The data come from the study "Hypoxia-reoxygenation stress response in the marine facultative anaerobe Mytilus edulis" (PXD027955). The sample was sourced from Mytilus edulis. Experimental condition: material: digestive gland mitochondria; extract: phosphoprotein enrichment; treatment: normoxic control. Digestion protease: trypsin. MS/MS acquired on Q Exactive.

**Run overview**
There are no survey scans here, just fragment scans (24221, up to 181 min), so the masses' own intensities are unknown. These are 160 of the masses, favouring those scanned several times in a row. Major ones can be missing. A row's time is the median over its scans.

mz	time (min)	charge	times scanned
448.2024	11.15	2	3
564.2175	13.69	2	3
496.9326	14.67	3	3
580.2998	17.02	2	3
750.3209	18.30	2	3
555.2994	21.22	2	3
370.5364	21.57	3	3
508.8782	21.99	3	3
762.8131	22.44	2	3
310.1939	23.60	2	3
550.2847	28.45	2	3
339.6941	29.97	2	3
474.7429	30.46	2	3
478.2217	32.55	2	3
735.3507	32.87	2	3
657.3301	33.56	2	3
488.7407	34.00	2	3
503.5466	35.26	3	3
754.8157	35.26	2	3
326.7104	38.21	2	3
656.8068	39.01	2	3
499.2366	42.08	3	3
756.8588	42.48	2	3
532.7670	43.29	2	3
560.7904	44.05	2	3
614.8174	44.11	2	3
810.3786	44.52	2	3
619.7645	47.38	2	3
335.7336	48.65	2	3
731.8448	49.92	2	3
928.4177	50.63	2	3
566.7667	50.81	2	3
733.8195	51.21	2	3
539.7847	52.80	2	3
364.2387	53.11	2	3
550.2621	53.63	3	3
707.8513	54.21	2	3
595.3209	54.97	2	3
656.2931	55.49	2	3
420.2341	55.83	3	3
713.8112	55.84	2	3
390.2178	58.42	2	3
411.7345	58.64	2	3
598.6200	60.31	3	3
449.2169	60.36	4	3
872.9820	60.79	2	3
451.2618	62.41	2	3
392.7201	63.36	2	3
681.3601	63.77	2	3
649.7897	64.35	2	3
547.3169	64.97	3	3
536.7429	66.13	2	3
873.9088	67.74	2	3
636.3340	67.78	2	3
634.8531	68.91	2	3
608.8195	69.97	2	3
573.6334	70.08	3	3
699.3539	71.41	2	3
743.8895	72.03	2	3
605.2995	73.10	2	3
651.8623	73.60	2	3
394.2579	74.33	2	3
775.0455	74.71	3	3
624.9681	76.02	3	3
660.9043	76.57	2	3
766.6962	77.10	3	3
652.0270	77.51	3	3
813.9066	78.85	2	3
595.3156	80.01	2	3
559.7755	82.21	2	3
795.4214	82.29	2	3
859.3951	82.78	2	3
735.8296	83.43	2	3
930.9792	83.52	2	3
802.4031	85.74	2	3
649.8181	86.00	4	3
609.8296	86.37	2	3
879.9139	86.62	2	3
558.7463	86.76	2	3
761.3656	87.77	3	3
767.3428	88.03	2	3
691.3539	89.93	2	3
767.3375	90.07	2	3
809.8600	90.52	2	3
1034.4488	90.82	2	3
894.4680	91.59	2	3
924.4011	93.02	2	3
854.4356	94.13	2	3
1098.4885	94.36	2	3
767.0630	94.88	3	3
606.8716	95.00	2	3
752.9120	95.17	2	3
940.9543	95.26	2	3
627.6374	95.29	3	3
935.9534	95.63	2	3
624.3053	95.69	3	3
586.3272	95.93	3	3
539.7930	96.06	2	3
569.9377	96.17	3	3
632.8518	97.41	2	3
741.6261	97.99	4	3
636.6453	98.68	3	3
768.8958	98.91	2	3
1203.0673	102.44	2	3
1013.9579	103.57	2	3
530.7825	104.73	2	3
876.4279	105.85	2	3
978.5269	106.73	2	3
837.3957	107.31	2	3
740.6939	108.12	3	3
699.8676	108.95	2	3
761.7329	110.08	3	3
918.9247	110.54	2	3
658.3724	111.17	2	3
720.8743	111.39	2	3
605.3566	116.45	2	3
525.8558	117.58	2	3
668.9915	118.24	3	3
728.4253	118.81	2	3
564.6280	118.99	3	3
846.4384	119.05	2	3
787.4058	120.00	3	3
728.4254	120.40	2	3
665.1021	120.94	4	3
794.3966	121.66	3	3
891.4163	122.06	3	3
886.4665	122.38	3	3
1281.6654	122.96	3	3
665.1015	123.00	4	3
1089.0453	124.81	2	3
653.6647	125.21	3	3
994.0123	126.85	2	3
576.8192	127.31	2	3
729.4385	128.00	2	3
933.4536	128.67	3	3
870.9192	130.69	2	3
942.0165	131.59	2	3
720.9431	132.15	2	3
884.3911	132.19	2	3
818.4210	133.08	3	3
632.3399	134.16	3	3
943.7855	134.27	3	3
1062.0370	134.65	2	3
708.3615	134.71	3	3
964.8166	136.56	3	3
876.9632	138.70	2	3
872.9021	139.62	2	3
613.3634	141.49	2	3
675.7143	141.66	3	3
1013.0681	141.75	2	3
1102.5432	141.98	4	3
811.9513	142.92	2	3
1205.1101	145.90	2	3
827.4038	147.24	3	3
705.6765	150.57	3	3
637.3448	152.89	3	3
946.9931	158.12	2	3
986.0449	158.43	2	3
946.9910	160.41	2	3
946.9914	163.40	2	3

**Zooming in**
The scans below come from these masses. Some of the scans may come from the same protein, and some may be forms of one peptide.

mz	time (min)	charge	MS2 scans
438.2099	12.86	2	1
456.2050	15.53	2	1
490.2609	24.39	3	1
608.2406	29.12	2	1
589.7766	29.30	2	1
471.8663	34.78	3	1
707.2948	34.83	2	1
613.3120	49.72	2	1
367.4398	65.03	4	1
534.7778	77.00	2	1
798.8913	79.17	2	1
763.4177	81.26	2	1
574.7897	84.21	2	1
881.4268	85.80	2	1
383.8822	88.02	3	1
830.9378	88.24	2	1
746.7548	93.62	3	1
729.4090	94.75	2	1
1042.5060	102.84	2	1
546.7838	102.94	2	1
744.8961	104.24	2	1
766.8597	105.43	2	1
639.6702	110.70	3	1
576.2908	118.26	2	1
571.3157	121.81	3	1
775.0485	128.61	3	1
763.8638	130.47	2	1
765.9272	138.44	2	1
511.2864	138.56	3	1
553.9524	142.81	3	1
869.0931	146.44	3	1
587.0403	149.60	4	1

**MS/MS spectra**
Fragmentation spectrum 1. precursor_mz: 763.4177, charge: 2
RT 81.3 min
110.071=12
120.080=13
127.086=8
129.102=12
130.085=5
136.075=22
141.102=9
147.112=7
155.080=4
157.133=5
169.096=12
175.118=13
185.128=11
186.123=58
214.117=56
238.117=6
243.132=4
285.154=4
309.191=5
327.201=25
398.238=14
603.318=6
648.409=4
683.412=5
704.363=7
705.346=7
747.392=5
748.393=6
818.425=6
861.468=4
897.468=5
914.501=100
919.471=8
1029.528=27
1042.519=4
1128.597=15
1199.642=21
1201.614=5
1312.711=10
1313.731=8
Peak labels:
m/z 175.118: y1
m/z 603.318: y5
m/z 704.363: y6
m/z 914.501: y8
m/z 1029.528: y9
m/z 1128.597: y10
m/z 1199.642: y11
m/z 1312.711: y12
m/z 214.117: b2
m/z 327.201: b3
m/z 398.238: b4
m/z 897.468: y8-NH3
m/z 309.191: b3-H2O
m/z 186.123: a2
m/z 157.133: IA-CO internal
m/z 185.128: IA internal
Best hit: NVIAVDPLTSNVQR
Assignment confidence: almost certain

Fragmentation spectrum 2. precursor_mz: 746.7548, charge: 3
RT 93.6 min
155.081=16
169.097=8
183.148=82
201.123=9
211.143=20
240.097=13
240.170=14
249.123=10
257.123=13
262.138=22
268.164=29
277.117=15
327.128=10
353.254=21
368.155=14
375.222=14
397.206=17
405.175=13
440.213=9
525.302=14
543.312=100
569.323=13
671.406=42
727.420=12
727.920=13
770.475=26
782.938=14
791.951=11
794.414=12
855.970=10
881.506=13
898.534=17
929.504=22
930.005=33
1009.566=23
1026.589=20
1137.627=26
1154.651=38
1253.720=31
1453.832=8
Peak labels:
m/z 262.138: y2
m/z 375.222: y3
m/z 543.312: y5
m/z 671.406: y6
m/z 770.475: y7
m/z 898.534: y8
m/z 1026.589: y9
m/z 1154.651: y10
m/z 1253.720: y11
m/z 1453.832: y13
m/z 727.420: y13++
m/z 855.970: y15++
m/z 929.504: y16++
m/z 268.164: b3
m/z 525.302: y5-H2O
m/z 881.506: y8-NH3
m/z 1009.566: y9-NH3
m/z 1137.627: y10-NH3
m/z 782.938: y14-NH3++
m/z 240.170: a3
m/z 155.081: GP internal
m/z 169.097: PA internal
m/z 183.148: PI-CO internal
m/z 201.123: SL internal
m/z 211.143: PI internal
m/z 249.123: FE-CO internal
m/z 257.123: QQ internal
m/z 277.117: FE internal
m/z 397.206: PALD internal
m/z 405.175: FEQ internal
m/z 727.920: y13++ 13C
m/z 930.005: y16++ 13C
Best hit: LGPIFEQSLVQQQVKPALDK
Assignment confidence: almost certain

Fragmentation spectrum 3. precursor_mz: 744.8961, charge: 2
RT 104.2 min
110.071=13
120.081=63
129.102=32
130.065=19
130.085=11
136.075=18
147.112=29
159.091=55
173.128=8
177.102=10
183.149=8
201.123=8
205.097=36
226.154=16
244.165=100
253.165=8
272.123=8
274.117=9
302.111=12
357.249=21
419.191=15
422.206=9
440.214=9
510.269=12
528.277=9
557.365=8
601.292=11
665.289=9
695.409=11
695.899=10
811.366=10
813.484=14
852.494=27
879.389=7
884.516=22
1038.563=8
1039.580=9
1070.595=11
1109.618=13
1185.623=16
Peak labels:
m/z 147.112: y1
m/z 244.165: y2
m/z 357.249: y3
m/z 557.365: y5
m/z 813.484: y7
m/z 884.516: y8
m/z 1070.595: y9
m/z 1185.623: y10
m/z 205.097: b2
m/z 419.191: b4
m/z 129.102: y1-H2O
m/z 130.085: y1-NH3
m/z 226.154: y2-H2O
m/z 177.102: a2
m/z 173.128: TV-CO internal
m/z 201.123: TV internal
m/z 272.123: GVD internal
m/z 274.117: DW-CO internal
m/z 302.111: DW internal
m/z 120.081: imm. F
m/z 159.091: imm. W
Best hit: FGVDWAQQTVIPK
Assignment confidence: almost certain

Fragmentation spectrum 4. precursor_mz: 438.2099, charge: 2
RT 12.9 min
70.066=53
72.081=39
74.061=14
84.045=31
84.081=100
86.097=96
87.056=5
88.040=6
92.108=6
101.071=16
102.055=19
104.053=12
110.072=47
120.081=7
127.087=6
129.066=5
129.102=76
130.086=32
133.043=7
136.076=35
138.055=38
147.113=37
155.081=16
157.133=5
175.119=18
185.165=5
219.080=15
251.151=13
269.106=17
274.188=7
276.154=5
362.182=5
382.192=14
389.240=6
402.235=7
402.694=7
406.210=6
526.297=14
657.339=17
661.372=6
Peak labels:
m/z 147.113: y1
m/z 276.154: y2
m/z 389.240: y3
m/z 526.297: y4
m/z 657.339: y5
m/z 402.694: y6++
m/z 219.080: b2
m/z 129.102: y1-H2O
m/z 130.086: y1-NH3
m/z 155.081: b2-CH4SO
m/z 406.210: parent-CH4SO++
m/z 382.192: MHL internal
m/z 84.045: imm. E-H2O
m/z 84.081: imm. K-NH3
m/z 86.097: imm. L/I
m/z 102.055: imm. E
m/z 104.053: imm. M
m/z 110.072: imm. H
Best hit: AM[+15.9949]MHLEK
Assignment confidence: almost certain

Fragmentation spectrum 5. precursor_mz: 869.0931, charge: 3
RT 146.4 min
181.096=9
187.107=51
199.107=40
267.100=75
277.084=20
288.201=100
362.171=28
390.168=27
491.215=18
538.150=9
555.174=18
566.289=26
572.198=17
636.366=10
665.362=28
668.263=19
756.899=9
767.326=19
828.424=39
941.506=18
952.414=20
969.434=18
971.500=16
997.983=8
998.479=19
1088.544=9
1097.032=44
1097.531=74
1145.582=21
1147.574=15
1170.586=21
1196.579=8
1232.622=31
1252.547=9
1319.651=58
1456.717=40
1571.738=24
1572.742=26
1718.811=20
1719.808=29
Peak labels: no assignments
Best hit: not identified

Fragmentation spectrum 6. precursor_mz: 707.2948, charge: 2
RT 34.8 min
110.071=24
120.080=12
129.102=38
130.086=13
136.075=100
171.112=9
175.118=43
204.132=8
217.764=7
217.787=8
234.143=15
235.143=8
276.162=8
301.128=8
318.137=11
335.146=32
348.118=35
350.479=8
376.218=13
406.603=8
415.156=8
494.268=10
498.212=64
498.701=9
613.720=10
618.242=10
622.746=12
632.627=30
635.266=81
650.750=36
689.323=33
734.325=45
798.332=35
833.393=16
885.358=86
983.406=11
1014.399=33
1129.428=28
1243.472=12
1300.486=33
Peak labels:
m/z 175.118: y1
m/z 335.146: y2
m/z 498.212: y3
m/z 635.266: y4
m/z 798.332: y5
m/z 885.358: y6
m/z 1014.399: y7
m/z 1129.428: y8
m/z 1243.472: y9
m/z 1300.486: y10
m/z 650.750: y10++
m/z 171.112: b2
m/z 618.242: y4-NH3
m/z 498.701: y7-H2O++
m/z 613.720: y9-NH3++
m/z 301.128: YH internal
m/z 110.071: imm. H
m/z 136.075: imm. Y
Best hit: IGNDESYHYC[+57.0215]R
Assignment confidence: almost certain

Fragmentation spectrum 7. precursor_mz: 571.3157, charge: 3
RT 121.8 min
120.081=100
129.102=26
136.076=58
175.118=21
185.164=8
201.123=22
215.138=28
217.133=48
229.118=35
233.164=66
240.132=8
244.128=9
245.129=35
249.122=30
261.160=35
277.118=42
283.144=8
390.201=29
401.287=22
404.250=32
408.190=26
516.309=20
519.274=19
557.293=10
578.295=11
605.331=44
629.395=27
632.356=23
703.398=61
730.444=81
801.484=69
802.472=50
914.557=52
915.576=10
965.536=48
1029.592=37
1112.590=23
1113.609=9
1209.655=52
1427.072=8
Peak labels:
m/z 404.250: y3
m/z 519.274: y4
m/z 632.356: y5
m/z 703.398: y6
m/z 802.472: y7
m/z 965.536: y8
m/z 1112.590: y9
m/z 1209.655: y10
m/z 605.331: y10++
m/z 261.160: b2
m/z 390.201: b3
m/z 129.102: y1-H2O
m/z 233.164: a2
m/z 201.123: ID-CO internal
m/z 217.133: PF-CO internal
m/z 229.118: ID internal
m/z 244.128: DK internal
m/z 245.129: PF internal
m/z 249.122: FE-CO internal
m/z 277.118: FE internal
m/z 408.190: PFY internal
m/z 578.295: PFYVA internal
m/z 120.081: imm. F
m/z 136.076: imm. Y
Best hit: IFEIPFYVAIDKEK
Assignment confidence: almost certain

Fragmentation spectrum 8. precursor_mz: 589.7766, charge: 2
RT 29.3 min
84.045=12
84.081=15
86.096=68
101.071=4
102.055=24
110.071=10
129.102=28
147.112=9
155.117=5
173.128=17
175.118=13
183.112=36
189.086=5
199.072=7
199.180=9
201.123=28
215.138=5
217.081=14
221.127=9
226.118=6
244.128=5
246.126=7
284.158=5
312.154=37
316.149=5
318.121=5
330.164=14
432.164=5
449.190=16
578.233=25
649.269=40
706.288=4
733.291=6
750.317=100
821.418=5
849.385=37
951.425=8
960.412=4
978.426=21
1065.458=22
Peak labels:
m/z 175.118: y1
m/z 449.190: y3
m/z 578.233: y4
m/z 649.269: y5
m/z 750.317: y6
m/z 849.385: y7
m/z 978.426: y8
m/z 1065.458: y9
m/z 201.123: b2
m/z 330.164: b3
m/z 318.121: y2-NH3
m/z 432.164: y3-NH3
m/z 733.291: y6-NH3
m/z 960.412: y8-H2O
m/z 183.112: b2-H2O
m/z 312.154: b3-H2O
m/z 173.128: a2
m/z 189.086: SE-CO internal
m/z 199.072: SE-H2O internal
m/z 217.081: SE internal
m/z 316.149: SEV internal
m/z 84.045: imm. E-H2O
m/z 86.096: imm. L/I
m/z 102.055: imm. E
Best hit: LSEVTAENC[+57.0215]R
Assignment confidence: almost certain

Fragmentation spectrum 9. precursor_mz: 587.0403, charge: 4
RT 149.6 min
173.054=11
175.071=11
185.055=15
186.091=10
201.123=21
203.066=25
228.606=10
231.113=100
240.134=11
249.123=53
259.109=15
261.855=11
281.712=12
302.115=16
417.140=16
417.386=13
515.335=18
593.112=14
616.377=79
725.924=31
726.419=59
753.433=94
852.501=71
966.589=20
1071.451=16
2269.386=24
Peak labels:
m/z 515.335: y4
m/z 616.377: y5
m/z 753.433: y6
m/z 852.501: y7
m/z 725.924: y12++
m/z 259.109: b2-H2O
m/z 249.123: a2
m/z 175.071: SD-CO internal
m/z 185.055: SD-H2O internal
m/z 203.066: SD internal
m/z 302.115: DW internal
m/z 417.140: DDW internal
Best hit: EFSDDDWDLEKLVHTLINR
Assignment confidence: highly likely

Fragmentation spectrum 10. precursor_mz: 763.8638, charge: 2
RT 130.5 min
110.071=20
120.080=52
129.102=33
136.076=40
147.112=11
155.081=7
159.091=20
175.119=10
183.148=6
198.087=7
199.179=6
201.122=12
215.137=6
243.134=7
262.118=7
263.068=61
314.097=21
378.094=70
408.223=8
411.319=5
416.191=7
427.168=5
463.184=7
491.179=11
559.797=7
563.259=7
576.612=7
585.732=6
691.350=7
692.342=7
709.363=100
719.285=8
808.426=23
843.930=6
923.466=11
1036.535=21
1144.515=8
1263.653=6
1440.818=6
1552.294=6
Peak labels:
m/z 147.112: y1
m/z 408.223: y3
m/z 709.363: y6
m/z 808.426: y7
m/z 923.466: y8
m/z 1036.535: y9
m/z 263.068: b2
m/z 378.094: b3
m/z 491.179: b4
m/z 719.285: b6
m/z 129.102: y1-H2O
m/z 692.342: y6-NH3
m/z 314.097: b3-CH4SO
m/z 463.184: a4
m/z 155.081: PG internal
m/z 262.118: FN internal
m/z 416.191: PGFN internal
m/z 563.259: PGFNF internal
m/z 120.080: imm. F
Best hit: M[+15.9949]DDILDVPGFNFK
Assignment confidence: almost certain

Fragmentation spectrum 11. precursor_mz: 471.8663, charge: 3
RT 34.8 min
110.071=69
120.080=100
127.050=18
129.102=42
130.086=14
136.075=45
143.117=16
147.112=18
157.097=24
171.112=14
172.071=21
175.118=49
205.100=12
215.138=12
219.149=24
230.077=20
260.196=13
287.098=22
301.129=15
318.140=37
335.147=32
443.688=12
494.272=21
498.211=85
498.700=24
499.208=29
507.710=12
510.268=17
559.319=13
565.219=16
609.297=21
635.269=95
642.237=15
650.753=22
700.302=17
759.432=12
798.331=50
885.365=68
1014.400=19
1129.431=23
The same neutral mass as scan 6, at another charge and at about the same time. Recurring here: that scan's y2, y3, y4, y5, y6, y7, y8 and y10++.
Peak labels:
m/z 175.118: y1
m/z 335.147: y2
m/z 498.211: y3
m/z 635.269: y4
m/z 318.140: y4++
m/z 798.331: y5
m/z 885.365: y6
m/z 1014.400: y7
m/z 507.710: y7++
m/z 1129.431: y8
m/z 565.219: y8++
m/z 650.753: y10++
m/z 171.112: b2
m/z 498.700: y7-H2O++
m/z 642.237: y10-NH3++
m/z 143.117: a2
m/z 172.071: GN internal
m/z 230.077: ND internal
m/z 287.098: GND internal
m/z 301.129: YH internal
m/z 110.071: imm. H
m/z 136.075: imm. Y
Best hit: IGNDESYHYC[+57.0215]R
Assignment confidence: almost certain

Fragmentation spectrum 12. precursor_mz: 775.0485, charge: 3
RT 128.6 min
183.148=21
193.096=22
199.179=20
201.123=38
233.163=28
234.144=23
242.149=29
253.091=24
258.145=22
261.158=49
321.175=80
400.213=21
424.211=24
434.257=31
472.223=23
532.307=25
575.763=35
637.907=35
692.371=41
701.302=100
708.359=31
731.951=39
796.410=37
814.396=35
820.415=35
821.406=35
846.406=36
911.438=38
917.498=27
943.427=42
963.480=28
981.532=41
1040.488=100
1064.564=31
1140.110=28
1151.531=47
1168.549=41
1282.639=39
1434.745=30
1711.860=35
Peak labels:
m/z 234.144: y2
m/z 321.175: y3
m/z 434.257: y4
m/z 796.410: y7
m/z 911.438: y8
m/z 1040.488: y9
m/z 1168.549: y10
m/z 201.123: b2
m/z 400.213: b4
m/z 701.302: b7
m/z 814.396: b8
m/z 943.427: b9
m/z 1151.531: y10-NH3
m/z 575.763: y10-H2O++
m/z 242.149: LQ internal
Best hit: VTQAADDIEVLQEDYQALSSK
Assignment confidence: almost certain

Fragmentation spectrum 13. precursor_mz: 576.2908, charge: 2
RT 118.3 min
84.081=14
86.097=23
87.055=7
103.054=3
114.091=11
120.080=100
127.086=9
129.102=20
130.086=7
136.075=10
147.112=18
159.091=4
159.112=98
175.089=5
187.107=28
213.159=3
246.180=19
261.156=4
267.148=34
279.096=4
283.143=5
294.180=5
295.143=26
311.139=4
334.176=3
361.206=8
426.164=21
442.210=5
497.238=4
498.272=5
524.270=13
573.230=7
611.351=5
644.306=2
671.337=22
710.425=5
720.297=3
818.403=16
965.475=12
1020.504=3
Peak labels:
m/z 147.112: y1
m/z 246.180: y2
m/z 361.206: y3
m/z 524.270: y4
m/z 671.337: y5
m/z 818.403: y6
m/z 965.475: y7
m/z 187.107: b2
m/z 334.176: b3
m/z 129.102: y1-H2O
m/z 130.086: y1-NH3
m/z 159.112: a2
m/z 267.148: FF-CO internal
m/z 279.096: YD internal
m/z 283.143: FY-CO internal
m/z 295.143: FF internal
m/z 311.139: FY internal
m/z 426.164: FYD internal
m/z 442.210: FFF internal
m/z 573.230: FFYD internal
m/z 84.081: imm. K-NH3
m/z 120.080: imm. F
m/z 136.075: imm. Y
Best hit: SVFFFYDVK
Assignment confidence: almost certain

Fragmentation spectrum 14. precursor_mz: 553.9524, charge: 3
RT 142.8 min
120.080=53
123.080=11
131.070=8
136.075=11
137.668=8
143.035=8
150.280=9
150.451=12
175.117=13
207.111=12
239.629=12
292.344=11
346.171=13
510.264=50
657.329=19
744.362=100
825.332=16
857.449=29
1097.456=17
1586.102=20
Peak labels:
m/z 175.117: y1
m/z 510.264: y4
m/z 657.329: y5
m/z 744.362: y6
m/z 857.449: y7
m/z 346.171: y3-NH3
m/z 120.080: imm. F
Best hit: SGTVTQEVLSFFTSR isolated at M+1
Assignment confidence: highly likely

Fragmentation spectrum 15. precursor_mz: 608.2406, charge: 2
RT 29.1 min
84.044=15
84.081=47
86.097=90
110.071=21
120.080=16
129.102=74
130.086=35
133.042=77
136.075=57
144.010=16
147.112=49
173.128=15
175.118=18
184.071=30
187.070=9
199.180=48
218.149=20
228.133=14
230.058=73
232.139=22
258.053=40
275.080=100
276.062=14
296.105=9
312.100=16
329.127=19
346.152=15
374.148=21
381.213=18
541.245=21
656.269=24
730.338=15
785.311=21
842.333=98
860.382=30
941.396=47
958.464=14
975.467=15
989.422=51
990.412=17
Peak labels:
m/z 147.112: y1
m/z 218.149: y2
m/z 381.213: y3
m/z 541.245: y4
m/z 656.269: y5
m/z 785.311: y6
m/z 842.333: y7
m/z 941.396: y8
m/z 275.080: b2
m/z 374.148: b3
m/z 129.102: y1-H2O
m/z 130.086: y1-NH3
m/z 258.053: b2-NH3
m/z 133.042: a1
m/z 346.152: a3
m/z 187.070: GE internal
m/z 276.062: DC[+57.0215] internal
m/z 84.044: imm. E-H2O
m/z 84.081: imm. K-NH3
m/z 136.075: imm. Y
Best hit: C[+57.0215]NVGEDC[+57.0215]YAK
Assignment confidence: almost certain

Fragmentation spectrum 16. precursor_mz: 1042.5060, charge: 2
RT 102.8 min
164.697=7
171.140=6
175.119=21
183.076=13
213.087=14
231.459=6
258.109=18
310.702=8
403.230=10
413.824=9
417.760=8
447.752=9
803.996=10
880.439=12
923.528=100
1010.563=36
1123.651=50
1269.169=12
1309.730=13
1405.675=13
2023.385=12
Peak labels:
m/z 175.119: y1
m/z 403.230: y3
m/z 923.528: y8
m/z 1010.563: y9
m/z 1123.651: y10
m/z 213.087: b2-CH4SO
Best hit: EM[+15.9949]YTSM[+15.9949]SVLSPPNLVIDR
Assignment confidence: highly likely

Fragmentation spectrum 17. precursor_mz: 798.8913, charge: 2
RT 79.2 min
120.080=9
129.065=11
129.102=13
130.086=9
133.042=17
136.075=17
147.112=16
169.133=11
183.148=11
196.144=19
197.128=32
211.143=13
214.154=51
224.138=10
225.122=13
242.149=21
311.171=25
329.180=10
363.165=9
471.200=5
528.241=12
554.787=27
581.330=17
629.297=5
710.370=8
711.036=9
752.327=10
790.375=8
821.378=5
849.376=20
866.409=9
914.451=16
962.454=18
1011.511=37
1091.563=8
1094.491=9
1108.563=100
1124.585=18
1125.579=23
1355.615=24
Peak labels:
m/z 147.112: y1
m/z 581.330: y5
m/z 710.370: y6
m/z 914.451: y8
m/z 1011.511: y9
m/z 1108.563: y10
m/z 554.787: y10++
m/z 1355.615: y12
m/z 242.149: b2
m/z 329.180: b3
m/z 129.102: y1-H2O
m/z 130.086: y1-NH3
m/z 224.138: b2-H2O
m/z 225.122: b2-NH3
m/z 311.171: b3-H2O
m/z 471.200: b4-H2O
m/z 214.154: a2
m/z 790.375: parent-NH3++
m/z 528.241: PPGFE internal
m/z 120.080: imm. F
m/z 133.042: imm. C(cam)
m/z 136.075: imm. Y
Best hit: QISC[+57.0215]PPGFETGYIK
Assignment confidence: almost certain

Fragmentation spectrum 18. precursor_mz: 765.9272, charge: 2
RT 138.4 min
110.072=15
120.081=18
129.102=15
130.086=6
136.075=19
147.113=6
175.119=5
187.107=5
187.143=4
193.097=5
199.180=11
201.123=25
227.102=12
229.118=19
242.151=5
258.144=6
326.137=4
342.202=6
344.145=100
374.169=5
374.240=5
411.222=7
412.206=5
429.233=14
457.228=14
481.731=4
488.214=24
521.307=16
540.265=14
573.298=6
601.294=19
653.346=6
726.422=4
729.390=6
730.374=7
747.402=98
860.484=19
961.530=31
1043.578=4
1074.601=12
Peak labels:
m/z 147.113: y1
m/z 374.240: y3
m/z 521.307: y4
m/z 747.402: y6
m/z 860.484: y7
m/z 961.530: y8
m/z 229.118: b2
m/z 344.145: b3
m/z 457.228: b4
m/z 129.102: y1-H2O
m/z 130.086: y1-NH3
m/z 729.390: y6-H2O
m/z 730.374: y6-NH3
m/z 326.137: b3-H2O
m/z 653.346: b6-H2O
m/z 201.123: a2
m/z 429.233: a4
m/z 227.102: PE internal
m/z 342.202: DLL internal
m/z 374.169: PEF internal
m/z 488.214: PEFN internal
m/z 601.294: PEFNL internal
m/z 120.081: imm. F
Best hit: LDDLLTIPEFNLK
Assignment confidence: almost certain

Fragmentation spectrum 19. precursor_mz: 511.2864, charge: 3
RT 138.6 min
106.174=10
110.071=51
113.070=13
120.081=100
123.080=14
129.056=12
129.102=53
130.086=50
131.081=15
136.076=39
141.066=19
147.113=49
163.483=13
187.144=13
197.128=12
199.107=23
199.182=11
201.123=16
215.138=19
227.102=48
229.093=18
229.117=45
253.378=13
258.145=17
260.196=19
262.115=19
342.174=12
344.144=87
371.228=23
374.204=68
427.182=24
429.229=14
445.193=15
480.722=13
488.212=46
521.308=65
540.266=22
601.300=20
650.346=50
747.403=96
Peak labels:
m/z 147.113: y1
m/z 260.196: y2
m/z 521.308: y4
m/z 650.346: y5
m/z 747.403: y6
m/z 374.204: y6++
m/z 229.117: b2
m/z 344.144: b3
m/z 129.102: y1-H2O
m/z 130.086: y1-NH3
m/z 201.123: a2
m/z 187.144: LT-CO internal
m/z 197.128: LT-H2O internal
m/z 199.107: PE-CO internal
m/z 215.138: LT internal
m/z 227.102: PE internal
m/z 488.212: PEFN internal
m/z 601.300: PEFNL internal
m/z 120.081: imm. F
Best hit: LDDLLTIPEFNLK isolated at M+1
Assignment confidence: almost certain

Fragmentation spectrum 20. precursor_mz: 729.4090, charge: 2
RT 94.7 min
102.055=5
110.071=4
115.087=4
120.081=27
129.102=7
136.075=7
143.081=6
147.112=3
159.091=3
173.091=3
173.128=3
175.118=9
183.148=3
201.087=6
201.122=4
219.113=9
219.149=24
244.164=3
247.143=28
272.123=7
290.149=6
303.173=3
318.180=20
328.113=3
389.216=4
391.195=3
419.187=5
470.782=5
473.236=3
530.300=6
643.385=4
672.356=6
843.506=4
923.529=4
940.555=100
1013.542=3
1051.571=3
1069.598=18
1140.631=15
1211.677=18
Peak labels:
m/z 175.118: y1
m/z 303.173: y2
m/z 530.300: y4
m/z 643.385: y5
m/z 843.506: y7
m/z 940.555: y8
m/z 470.782: y8++
m/z 1069.598: y9
m/z 1140.631: y10
m/z 1211.677: y11
m/z 247.143: b2
m/z 318.180: b3
m/z 389.216: b4
m/z 923.529: y8-NH3
m/z 1051.571: y9-H2O
m/z 219.149: a2
m/z 115.087: AA-CO internal
m/z 143.081: AA internal
m/z 173.091: AE-CO internal
m/z 173.128: LS-CO internal
m/z 201.087: AE internal
m/z 201.122: LS internal
m/z 219.113: FA internal
m/z 272.123: AAE internal
m/z 290.149: FAA internal
m/z 102.055: imm. E
m/z 120.081: imm. F
Best hit: VFAAEPLSINLQR
Assignment confidence: almost certain

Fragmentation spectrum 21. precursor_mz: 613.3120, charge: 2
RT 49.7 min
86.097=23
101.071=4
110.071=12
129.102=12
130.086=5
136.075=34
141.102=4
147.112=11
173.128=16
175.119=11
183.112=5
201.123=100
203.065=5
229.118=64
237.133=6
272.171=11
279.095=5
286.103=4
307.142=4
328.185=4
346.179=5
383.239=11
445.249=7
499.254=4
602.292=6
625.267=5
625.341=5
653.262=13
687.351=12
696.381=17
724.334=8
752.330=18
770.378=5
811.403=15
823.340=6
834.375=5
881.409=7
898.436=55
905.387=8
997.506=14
Peak labels:
m/z 147.112: y1
m/z 383.239: y3
m/z 625.341: y5
m/z 696.381: y6
m/z 811.403: y7
m/z 898.436: y8
m/z 997.506: y9
m/z 499.254: y9++
m/z 229.118: b2
m/z 328.185: b3
m/z 129.102: y1-H2O
m/z 130.086: y1-NH3
m/z 881.409: y8-NH3
m/z 201.123: a2
m/z 203.065: SD internal
m/z 237.133: HV internal
m/z 86.097: imm. L/I
m/z 101.071: imm. Q
m/z 110.071: imm. H
Best hit: DLVSDANQHVK
Assignment confidence: almost certain

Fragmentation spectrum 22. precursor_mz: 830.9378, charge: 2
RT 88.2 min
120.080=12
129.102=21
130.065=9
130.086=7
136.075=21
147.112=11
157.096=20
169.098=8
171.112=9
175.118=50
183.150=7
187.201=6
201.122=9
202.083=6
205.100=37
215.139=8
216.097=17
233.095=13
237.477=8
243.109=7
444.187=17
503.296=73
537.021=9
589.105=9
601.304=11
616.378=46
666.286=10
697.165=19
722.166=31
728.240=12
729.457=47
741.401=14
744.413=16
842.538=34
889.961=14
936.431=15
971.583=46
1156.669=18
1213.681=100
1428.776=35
Peak labels:
m/z 175.118: y1
m/z 503.296: y4
m/z 616.378: y5
m/z 729.457: y6
m/z 842.538: y7
m/z 971.583: y8
m/z 1156.669: y10
m/z 1213.681: y11
m/z 1428.776: y13
m/z 233.095: b2
m/z 205.100: a2
m/z 201.122: IS internal
m/z 216.097: SQ internal
m/z 243.109: QGG internal
Best hit: TMSQGGQELLISQLR
Assignment confidence: almost certain

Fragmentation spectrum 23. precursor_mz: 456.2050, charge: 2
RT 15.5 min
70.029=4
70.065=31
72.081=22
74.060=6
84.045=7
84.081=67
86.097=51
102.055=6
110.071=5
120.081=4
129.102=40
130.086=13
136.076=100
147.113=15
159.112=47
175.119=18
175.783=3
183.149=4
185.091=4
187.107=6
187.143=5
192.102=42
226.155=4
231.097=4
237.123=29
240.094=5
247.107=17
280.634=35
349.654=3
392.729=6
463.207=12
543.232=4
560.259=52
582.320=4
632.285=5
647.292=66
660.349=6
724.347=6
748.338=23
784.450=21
Peak labels:
m/z 175.119: y1
m/z 463.207: y3
m/z 560.259: y4
m/z 280.634: y4++
m/z 647.292: y5
m/z 748.338: y6
m/z 543.232: y4-NH3
m/z 247.107: b2-H2O
m/z 237.123: a2
m/z 185.091: SP internal
m/z 70.065: imm. P
m/z 74.060: imm. T
m/z 84.045: imm. Q-NH3
m/z 136.076: imm. Y
Best hit: YTSPC[+57.0215]QR
Assignment confidence: almost certain

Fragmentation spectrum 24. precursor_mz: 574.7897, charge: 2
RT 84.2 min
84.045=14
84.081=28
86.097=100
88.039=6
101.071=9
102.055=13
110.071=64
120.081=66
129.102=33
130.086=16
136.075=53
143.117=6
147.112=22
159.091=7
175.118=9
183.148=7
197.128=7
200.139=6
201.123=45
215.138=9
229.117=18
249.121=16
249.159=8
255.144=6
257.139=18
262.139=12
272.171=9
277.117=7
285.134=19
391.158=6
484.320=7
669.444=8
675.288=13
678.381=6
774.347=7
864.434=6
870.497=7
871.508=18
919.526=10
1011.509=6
Peak labels:
m/z 147.112: y1
m/z 262.139: y2
m/z 864.434: y7
m/z 1011.509: y8
m/z 285.134: b2
m/z 675.288: b5
m/z 774.347: b6
m/z 129.102: y1-H2O
m/z 130.086: y1-NH3
m/z 257.139: a2
m/z 201.123: LD-CO internal
m/z 229.117: LD internal
m/z 391.158: FDQ internal
m/z 84.045: imm. Q-NH3
m/z 84.081: imm. K-NH3
m/z 86.097: imm. L/I
m/z 88.039: imm. D
m/z 101.071: imm. Q
m/z 110.071: imm. H
m/z 120.081: imm. F
Best hit: HFFDQVLDK
Assignment confidence: almost certain

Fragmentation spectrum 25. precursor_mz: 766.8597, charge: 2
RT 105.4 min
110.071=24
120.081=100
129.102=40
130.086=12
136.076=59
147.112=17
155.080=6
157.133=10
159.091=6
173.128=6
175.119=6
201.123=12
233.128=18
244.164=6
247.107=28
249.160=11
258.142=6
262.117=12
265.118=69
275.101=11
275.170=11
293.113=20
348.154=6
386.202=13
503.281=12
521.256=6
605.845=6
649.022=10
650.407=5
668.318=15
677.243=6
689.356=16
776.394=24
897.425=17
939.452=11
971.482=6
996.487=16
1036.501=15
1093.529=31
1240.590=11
Peak labels:
m/z 147.112: y1
m/z 275.170: y2
m/z 503.281: y4
m/z 689.356: y5
m/z 776.394: y6
m/z 939.452: y7
m/z 1036.501: y8
m/z 1093.529: y9
m/z 1240.590: y10
m/z 293.113: b2
m/z 129.102: y1-H2O
m/z 130.086: y1-NH3
m/z 258.142: y2-NH3
m/z 386.202: y3-H2O
m/z 275.101: b2-H2O
m/z 265.118: a2
m/z 155.080: GP internal
m/z 348.154: PYS internal
m/z 120.081: imm. F
m/z 136.076: imm. Y
m/z 159.091: imm. W
Best hit: EYFGPYSWVEQK
Assignment confidence: almost certain

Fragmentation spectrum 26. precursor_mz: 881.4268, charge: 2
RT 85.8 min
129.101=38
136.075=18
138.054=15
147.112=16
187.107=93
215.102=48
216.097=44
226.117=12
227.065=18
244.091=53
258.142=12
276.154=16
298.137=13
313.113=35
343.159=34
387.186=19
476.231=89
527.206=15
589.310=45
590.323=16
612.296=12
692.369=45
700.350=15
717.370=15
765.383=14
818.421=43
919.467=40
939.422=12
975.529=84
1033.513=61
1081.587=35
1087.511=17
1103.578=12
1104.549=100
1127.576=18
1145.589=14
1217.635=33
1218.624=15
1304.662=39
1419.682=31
Peak labels:
m/z 147.112: y1
m/z 276.154: y2
m/z 476.231: y4
m/z 589.310: y5
m/z 717.370: y6
m/z 818.421: y7
m/z 919.467: y8
m/z 1033.513: y9
m/z 1104.549: y10
m/z 1217.635: y11
m/z 1304.662: y12
m/z 1419.682: y13
m/z 215.102: b2
m/z 343.159: b3
m/z 129.101: y1-H2O
m/z 258.142: y2-H2O
m/z 387.186: y3-H2O
m/z 700.350: y6-NH3
m/z 1087.511: y10-NH3
m/z 527.206: b5-H2O
m/z 187.107: a2
m/z 216.097: NT internal
m/z 244.091: QD internal
Best hit: DVQDSLANTTQIAEEK
Assignment confidence: almost certain

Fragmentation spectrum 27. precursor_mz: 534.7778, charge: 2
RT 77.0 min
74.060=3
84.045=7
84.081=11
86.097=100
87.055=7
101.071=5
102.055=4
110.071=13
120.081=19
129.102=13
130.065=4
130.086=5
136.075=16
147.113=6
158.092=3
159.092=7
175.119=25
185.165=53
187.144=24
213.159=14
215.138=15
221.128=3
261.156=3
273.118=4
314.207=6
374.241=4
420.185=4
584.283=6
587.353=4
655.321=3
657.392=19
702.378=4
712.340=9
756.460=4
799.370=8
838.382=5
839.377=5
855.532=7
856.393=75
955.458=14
Peak labels:
m/z 175.119: y1
m/z 584.283: y4
m/z 655.321: y5
m/z 712.340: y6
m/z 799.370: y7
m/z 856.393: y8
m/z 955.458: y9
m/z 213.159: b2
m/z 158.092: y1-NH3
m/z 273.118: y2-NH3
m/z 420.185: y3-NH3
m/z 838.382: y8-H2O
m/z 185.165: a2
m/z 86.097: imm. L/I
m/z 120.081: imm. F
Best hit: IVGSGAFFDR
Assignment confidence: almost certain

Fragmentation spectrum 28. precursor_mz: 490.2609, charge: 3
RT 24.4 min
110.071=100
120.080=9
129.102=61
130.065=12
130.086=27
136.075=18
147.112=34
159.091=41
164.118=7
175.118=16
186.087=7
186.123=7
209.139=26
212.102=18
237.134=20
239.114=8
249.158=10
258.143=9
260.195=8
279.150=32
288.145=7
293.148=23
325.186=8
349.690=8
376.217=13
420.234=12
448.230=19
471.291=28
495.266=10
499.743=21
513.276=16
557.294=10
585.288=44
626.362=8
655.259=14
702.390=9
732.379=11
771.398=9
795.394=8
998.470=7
Peak labels:
m/z 147.112: y1
m/z 260.195: y2
m/z 471.291: y4
m/z 771.398: y7
m/z 448.230: b3
m/z 585.288: b4
m/z 293.148: b4++
m/z 349.690: b5++
m/z 998.470: b8
m/z 499.743: b8++
m/z 129.102: y1-H2O
m/z 130.086: y1-NH3
m/z 420.234: a3
m/z 557.294: a4
m/z 186.087: AN internal
m/z 212.102: PN internal
m/z 325.186: PNL internal
m/z 110.071: imm. H
m/z 136.075: imm. Y
Best hit: RQYHLANDPNLK
Assignment confidence: almost certain
Further peaks fit a co-eluting peptide: HVC[+57.0215]GSNWIHTQK (3+), giving b2 237.134, y3 376.217, y4 513.276, y5 626.362, b6 655.259

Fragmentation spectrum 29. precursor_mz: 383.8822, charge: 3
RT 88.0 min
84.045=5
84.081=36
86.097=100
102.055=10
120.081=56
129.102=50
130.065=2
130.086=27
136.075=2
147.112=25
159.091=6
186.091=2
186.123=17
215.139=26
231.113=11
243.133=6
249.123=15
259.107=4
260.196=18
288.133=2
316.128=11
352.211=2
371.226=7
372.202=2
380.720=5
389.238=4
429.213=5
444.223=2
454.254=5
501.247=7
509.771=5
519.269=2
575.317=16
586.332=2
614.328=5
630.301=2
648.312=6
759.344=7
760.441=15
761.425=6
Peak labels:
m/z 147.112: y1
m/z 260.196: y2
m/z 389.238: y3
m/z 352.211: y5++
m/z 380.720: y6++
m/z 454.254: y7++
m/z 243.133: b2
m/z 575.317: b5
m/z 129.102: y1-H2O
m/z 130.086: y1-NH3
m/z 371.226: y3-H2O
m/z 509.771: y8-H2O++
m/z 429.213: b4-H2O
m/z 215.139: a2
m/z 186.123: GK internal
m/z 288.133: WE-CO internal
m/z 316.128: WE internal
m/z 372.202: GKW internal
m/z 444.223: KWE internal
m/z 501.247: GKWE internal
m/z 519.269: FGKW internal
m/z 84.045: imm. E-H2O
m/z 84.081: imm. K-NH3
m/z 86.097: imm. L/I
m/z 102.055: imm. E
m/z 120.081: imm. F
m/z 159.091: imm. W
Best hit: LEFGKWEIK
Assignment confidence: almost certain

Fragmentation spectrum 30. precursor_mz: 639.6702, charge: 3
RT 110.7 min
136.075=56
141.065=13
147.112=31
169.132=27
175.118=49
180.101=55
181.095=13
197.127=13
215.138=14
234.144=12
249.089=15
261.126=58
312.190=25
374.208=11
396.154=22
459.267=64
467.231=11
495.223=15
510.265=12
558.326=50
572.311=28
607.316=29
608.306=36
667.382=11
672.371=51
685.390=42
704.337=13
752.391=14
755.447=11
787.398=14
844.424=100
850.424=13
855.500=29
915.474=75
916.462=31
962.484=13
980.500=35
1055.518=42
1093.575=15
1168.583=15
Peak labels:
m/z 175.118: y1
m/z 459.267: y4
m/z 558.326: y5
m/z 672.371: y6
m/z 787.398: y7
m/z 844.424: y8
m/z 915.474: y9
m/z 261.126: b2
m/z 374.208: b3
m/z 572.311: b5
m/z 685.390: b6
m/z 855.500: b8
m/z 1055.518: y11-CH4SO
m/z 197.127: b2-CH4SO
m/z 667.382: b6-H2O
m/z 215.138: TI internal
m/z 312.190: LPT internal
Best hit: LM[+15.9949]LPTILGM[+15.9949]AGDNVANVR
Assignment confidence: almost certain

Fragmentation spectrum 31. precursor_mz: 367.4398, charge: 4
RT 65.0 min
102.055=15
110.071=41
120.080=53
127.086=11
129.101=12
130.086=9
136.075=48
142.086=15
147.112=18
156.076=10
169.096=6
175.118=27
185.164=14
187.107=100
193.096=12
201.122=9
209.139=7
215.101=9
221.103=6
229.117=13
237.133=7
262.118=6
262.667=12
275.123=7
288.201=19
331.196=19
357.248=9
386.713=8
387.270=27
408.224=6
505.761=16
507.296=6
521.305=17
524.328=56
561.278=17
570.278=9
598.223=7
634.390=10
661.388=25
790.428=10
Peak labels:
m/z 175.118: y1
m/z 288.201: y2
m/z 387.270: y3
m/z 524.328: y4
m/z 262.667: y4++
m/z 661.388: y5
m/z 331.196: y5++
m/z 790.428: y6
m/z 505.761: y8++
m/z 570.278: y9++
m/z 229.117: b2
m/z 507.296: y4-NH3
m/z 386.713: y6-H2O++
m/z 561.278: y9-H2O++
m/z 201.122: a2
m/z 187.107: DV-CO internal
m/z 209.139: HV-CO internal
m/z 215.101: DV internal
m/z 237.133: HV internal
m/z 275.123: HH internal
m/z 102.055: imm. E
m/z 110.071: imm. H
m/z 136.075: imm. Y
Best hit: IDVEGYEHHVLR
Assignment confidence: almost certain

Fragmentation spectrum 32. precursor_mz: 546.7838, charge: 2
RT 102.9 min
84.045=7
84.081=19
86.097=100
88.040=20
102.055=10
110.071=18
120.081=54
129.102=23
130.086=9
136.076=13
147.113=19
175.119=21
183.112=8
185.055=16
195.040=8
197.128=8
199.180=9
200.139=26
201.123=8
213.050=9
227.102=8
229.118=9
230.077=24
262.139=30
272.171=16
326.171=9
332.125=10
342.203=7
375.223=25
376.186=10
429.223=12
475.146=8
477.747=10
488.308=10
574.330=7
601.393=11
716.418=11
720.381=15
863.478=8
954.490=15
Peak labels:
m/z 147.113: y1
m/z 262.139: y2
m/z 375.223: y3
m/z 488.308: y4
m/z 601.393: y5
m/z 716.418: y6
m/z 230.077: b2
m/z 129.102: y1-H2O
m/z 130.086: y1-NH3
m/z 213.050: b2-NH3
m/z 475.146: b4-NH3
m/z 88.040: a1
m/z 201.123: DL-CO internal
m/z 229.118: DL internal
m/z 342.203: DLI internal
m/z 376.186: FDL internal
m/z 84.081: imm. K-NH3
m/z 86.097: imm. L/I
m/z 120.081: imm. F
Best hit: DNFDLIIDK
Assignment confidence: almost certain

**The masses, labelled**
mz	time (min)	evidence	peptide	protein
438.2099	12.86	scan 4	AM[+15.9949]MHLEK	1,4-alpha-glucan branching enzyme (A0A8S3RKR2)
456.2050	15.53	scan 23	YTSPC[+57.0215]QR	Protein kinase domain-containing protein (A0A8S3Q028)
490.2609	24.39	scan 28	RQYHLANDPNLK	1,4-alpha-glucan branching enzyme (A0A8S3RKR2)
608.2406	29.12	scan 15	C[+57.0215]NVGEDC[+57.0215]YAK	Polypeptide N-acetylgalactosaminyltransferase (A0A8S3PXW3)
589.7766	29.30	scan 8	LSEVTAENC[+57.0215]R	GPR158/179 extracellular domain-containing protein (A0A8S3SHR1)
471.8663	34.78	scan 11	IGNDESYHYC[+57.0215]R	1,4-alpha-glucan branching enzyme (A0A8S3RKR2)
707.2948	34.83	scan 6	IGNDESYHYC[+57.0215]R	1,4-alpha-glucan branching enzyme (A0A8S3RKR2)
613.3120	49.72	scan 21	DLVSDANQHVK	PPP2R1 (A0A8S3R522)
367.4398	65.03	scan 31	IDVEGYEHHVLR	Methyltransferase FkbM domain-containing protein (A0A8S3TIX9)
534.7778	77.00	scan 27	IVGSGAFFDR	GPR158/179 extracellular domain-containing protein (A0A8S3SHR1)
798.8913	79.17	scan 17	QISC[+57.0215]PPGFETGYIK	Protein kinase domain-containing protein (A0A8S3Q028)
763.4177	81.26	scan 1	NVIAVDPLTSNVQR	Methyltransferase FkbM domain-containing protein (A0A8S3TIX9)
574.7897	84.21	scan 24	HFFDQVLDK	EXOC1 (A0A8S3RHU5)
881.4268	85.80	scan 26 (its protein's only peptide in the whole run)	DVQDSLANTTQIAEEK	ABCB10 (A0A8S3UIP7) (rests on one peptide)
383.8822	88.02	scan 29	LEFGKWEIK	1,4-alpha-glucan branching enzyme (A0A8S3RKR2)
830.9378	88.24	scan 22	TMSQGGQELLISQLR	NRCAM (A0A8S3VFB3)
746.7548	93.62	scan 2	LGPIFEQSLVQQQVKPALDK	PPP2R1 (A0A8S3R522)
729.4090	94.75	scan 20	VFAAEPLSINLQR	Methyltransferase FkbM domain-containing protein (A0A8S3TIX9)
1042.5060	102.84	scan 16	EM[+15.9949]YTSM[+15.9949]SVLSPPNLVIDR	1,4-alpha-glucan branching enzyme (A0A8S3RKR2)
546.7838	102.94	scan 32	DNFDLIIDK	GPR158/179 extracellular domain-containing protein (A0A8S3SHR1)
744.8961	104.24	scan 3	FGVDWAQQTVIPK	PPP2R1 (A0A8S3R522)
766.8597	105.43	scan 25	EYFGPYSWVEQK	GPR158/179 extracellular domain-containing protein (A0A8S3SHR1)
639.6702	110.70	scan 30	LM[+15.9949]LPTILGM[+15.9949]AGDNVANVR	PPP2R1 (A0A8S3R522)
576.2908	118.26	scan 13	SVFFFYDVK	Uncharacterized protein (A0A8S3UHV9)
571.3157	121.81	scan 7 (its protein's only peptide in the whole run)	IFEIPFYVAIDKEK	mitogen-activated protein kinase (A0A8S3PT16) (rests on one peptide)
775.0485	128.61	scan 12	VTQAADDIEVLQEDYQALSSK	EXOC1 (A0A8S3RHU5)
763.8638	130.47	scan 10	M[+15.9949]DDILDVPGFNFK	Methyltransferase FkbM domain-containing protein (A0A8S3TIX9)
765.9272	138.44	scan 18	LDDLLTIPEFNLK	Methyltransferase FkbM domain-containing protein (A0A8S3TIX9)
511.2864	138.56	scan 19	LDDLLTIPEFNLK isolated at M+1	Methyltransferase FkbM domain-containing protein (A0A8S3TIX9)
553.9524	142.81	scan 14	SGTVTQEVLSFFTSR isolated at M+1	Methyltransferase FkbM domain-containing protein (A0A8S3TIX9)
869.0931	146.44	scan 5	unknown	-
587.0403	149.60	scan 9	EFSDDDWDLEKLVHTLINR	1,4-alpha-glucan branching enzyme (A0A8S3RKR2)

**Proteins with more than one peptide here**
- Scans 1, 10, 14, 18, 19, 20 and 31: 6 peptides of Methyltransferase FkbM domain-containing protein (MEDL_46342, A0A8S3TIX9). These scans cover residues 286-298, 890-902, 908-919, 1196-1208, 1492-1505 and 1626-1640 of its 1669 residues.
- Scans 2, 3, 21 and 30: 4 peptides of PPP2R1 (MEDL_18383, A0A8S3R522). These scans cover residues 333-343, 474-486, 521-538 and 548-567 of its 630 residues.
- Scans 4, 6, 9, 11, 16, 28 and 29: 6 peptides of 1,4-alpha-glucan branching enzyme (MEDL_23370, A0A8S3RKR2). These scans cover residues 102-110, 437-455, 486-503, 542-564 and 574-580 of its 688 residues.
- Scans 8, 25, 27 and 32: 4 peptides of GPR158/179 extracellular domain-containing protein (MEDL_33437, A0A8S3SHR1). These scans cover residues 4-22, 559-568 and 591-602 of its 841 residues.
- Scans 12 and 24: 2 peptides of EXOC1 (MEDL_20366, A0A8S3RHU5). These scans cover residues 180-200 and 525-533 of its 591 residues.
- Scans 17 and 23: 2 peptides of Protein kinase domain-containing protein (MEDL_5292, A0A8S3Q028). These scans cover residues 97-110 and 164-170 of its 938 residues.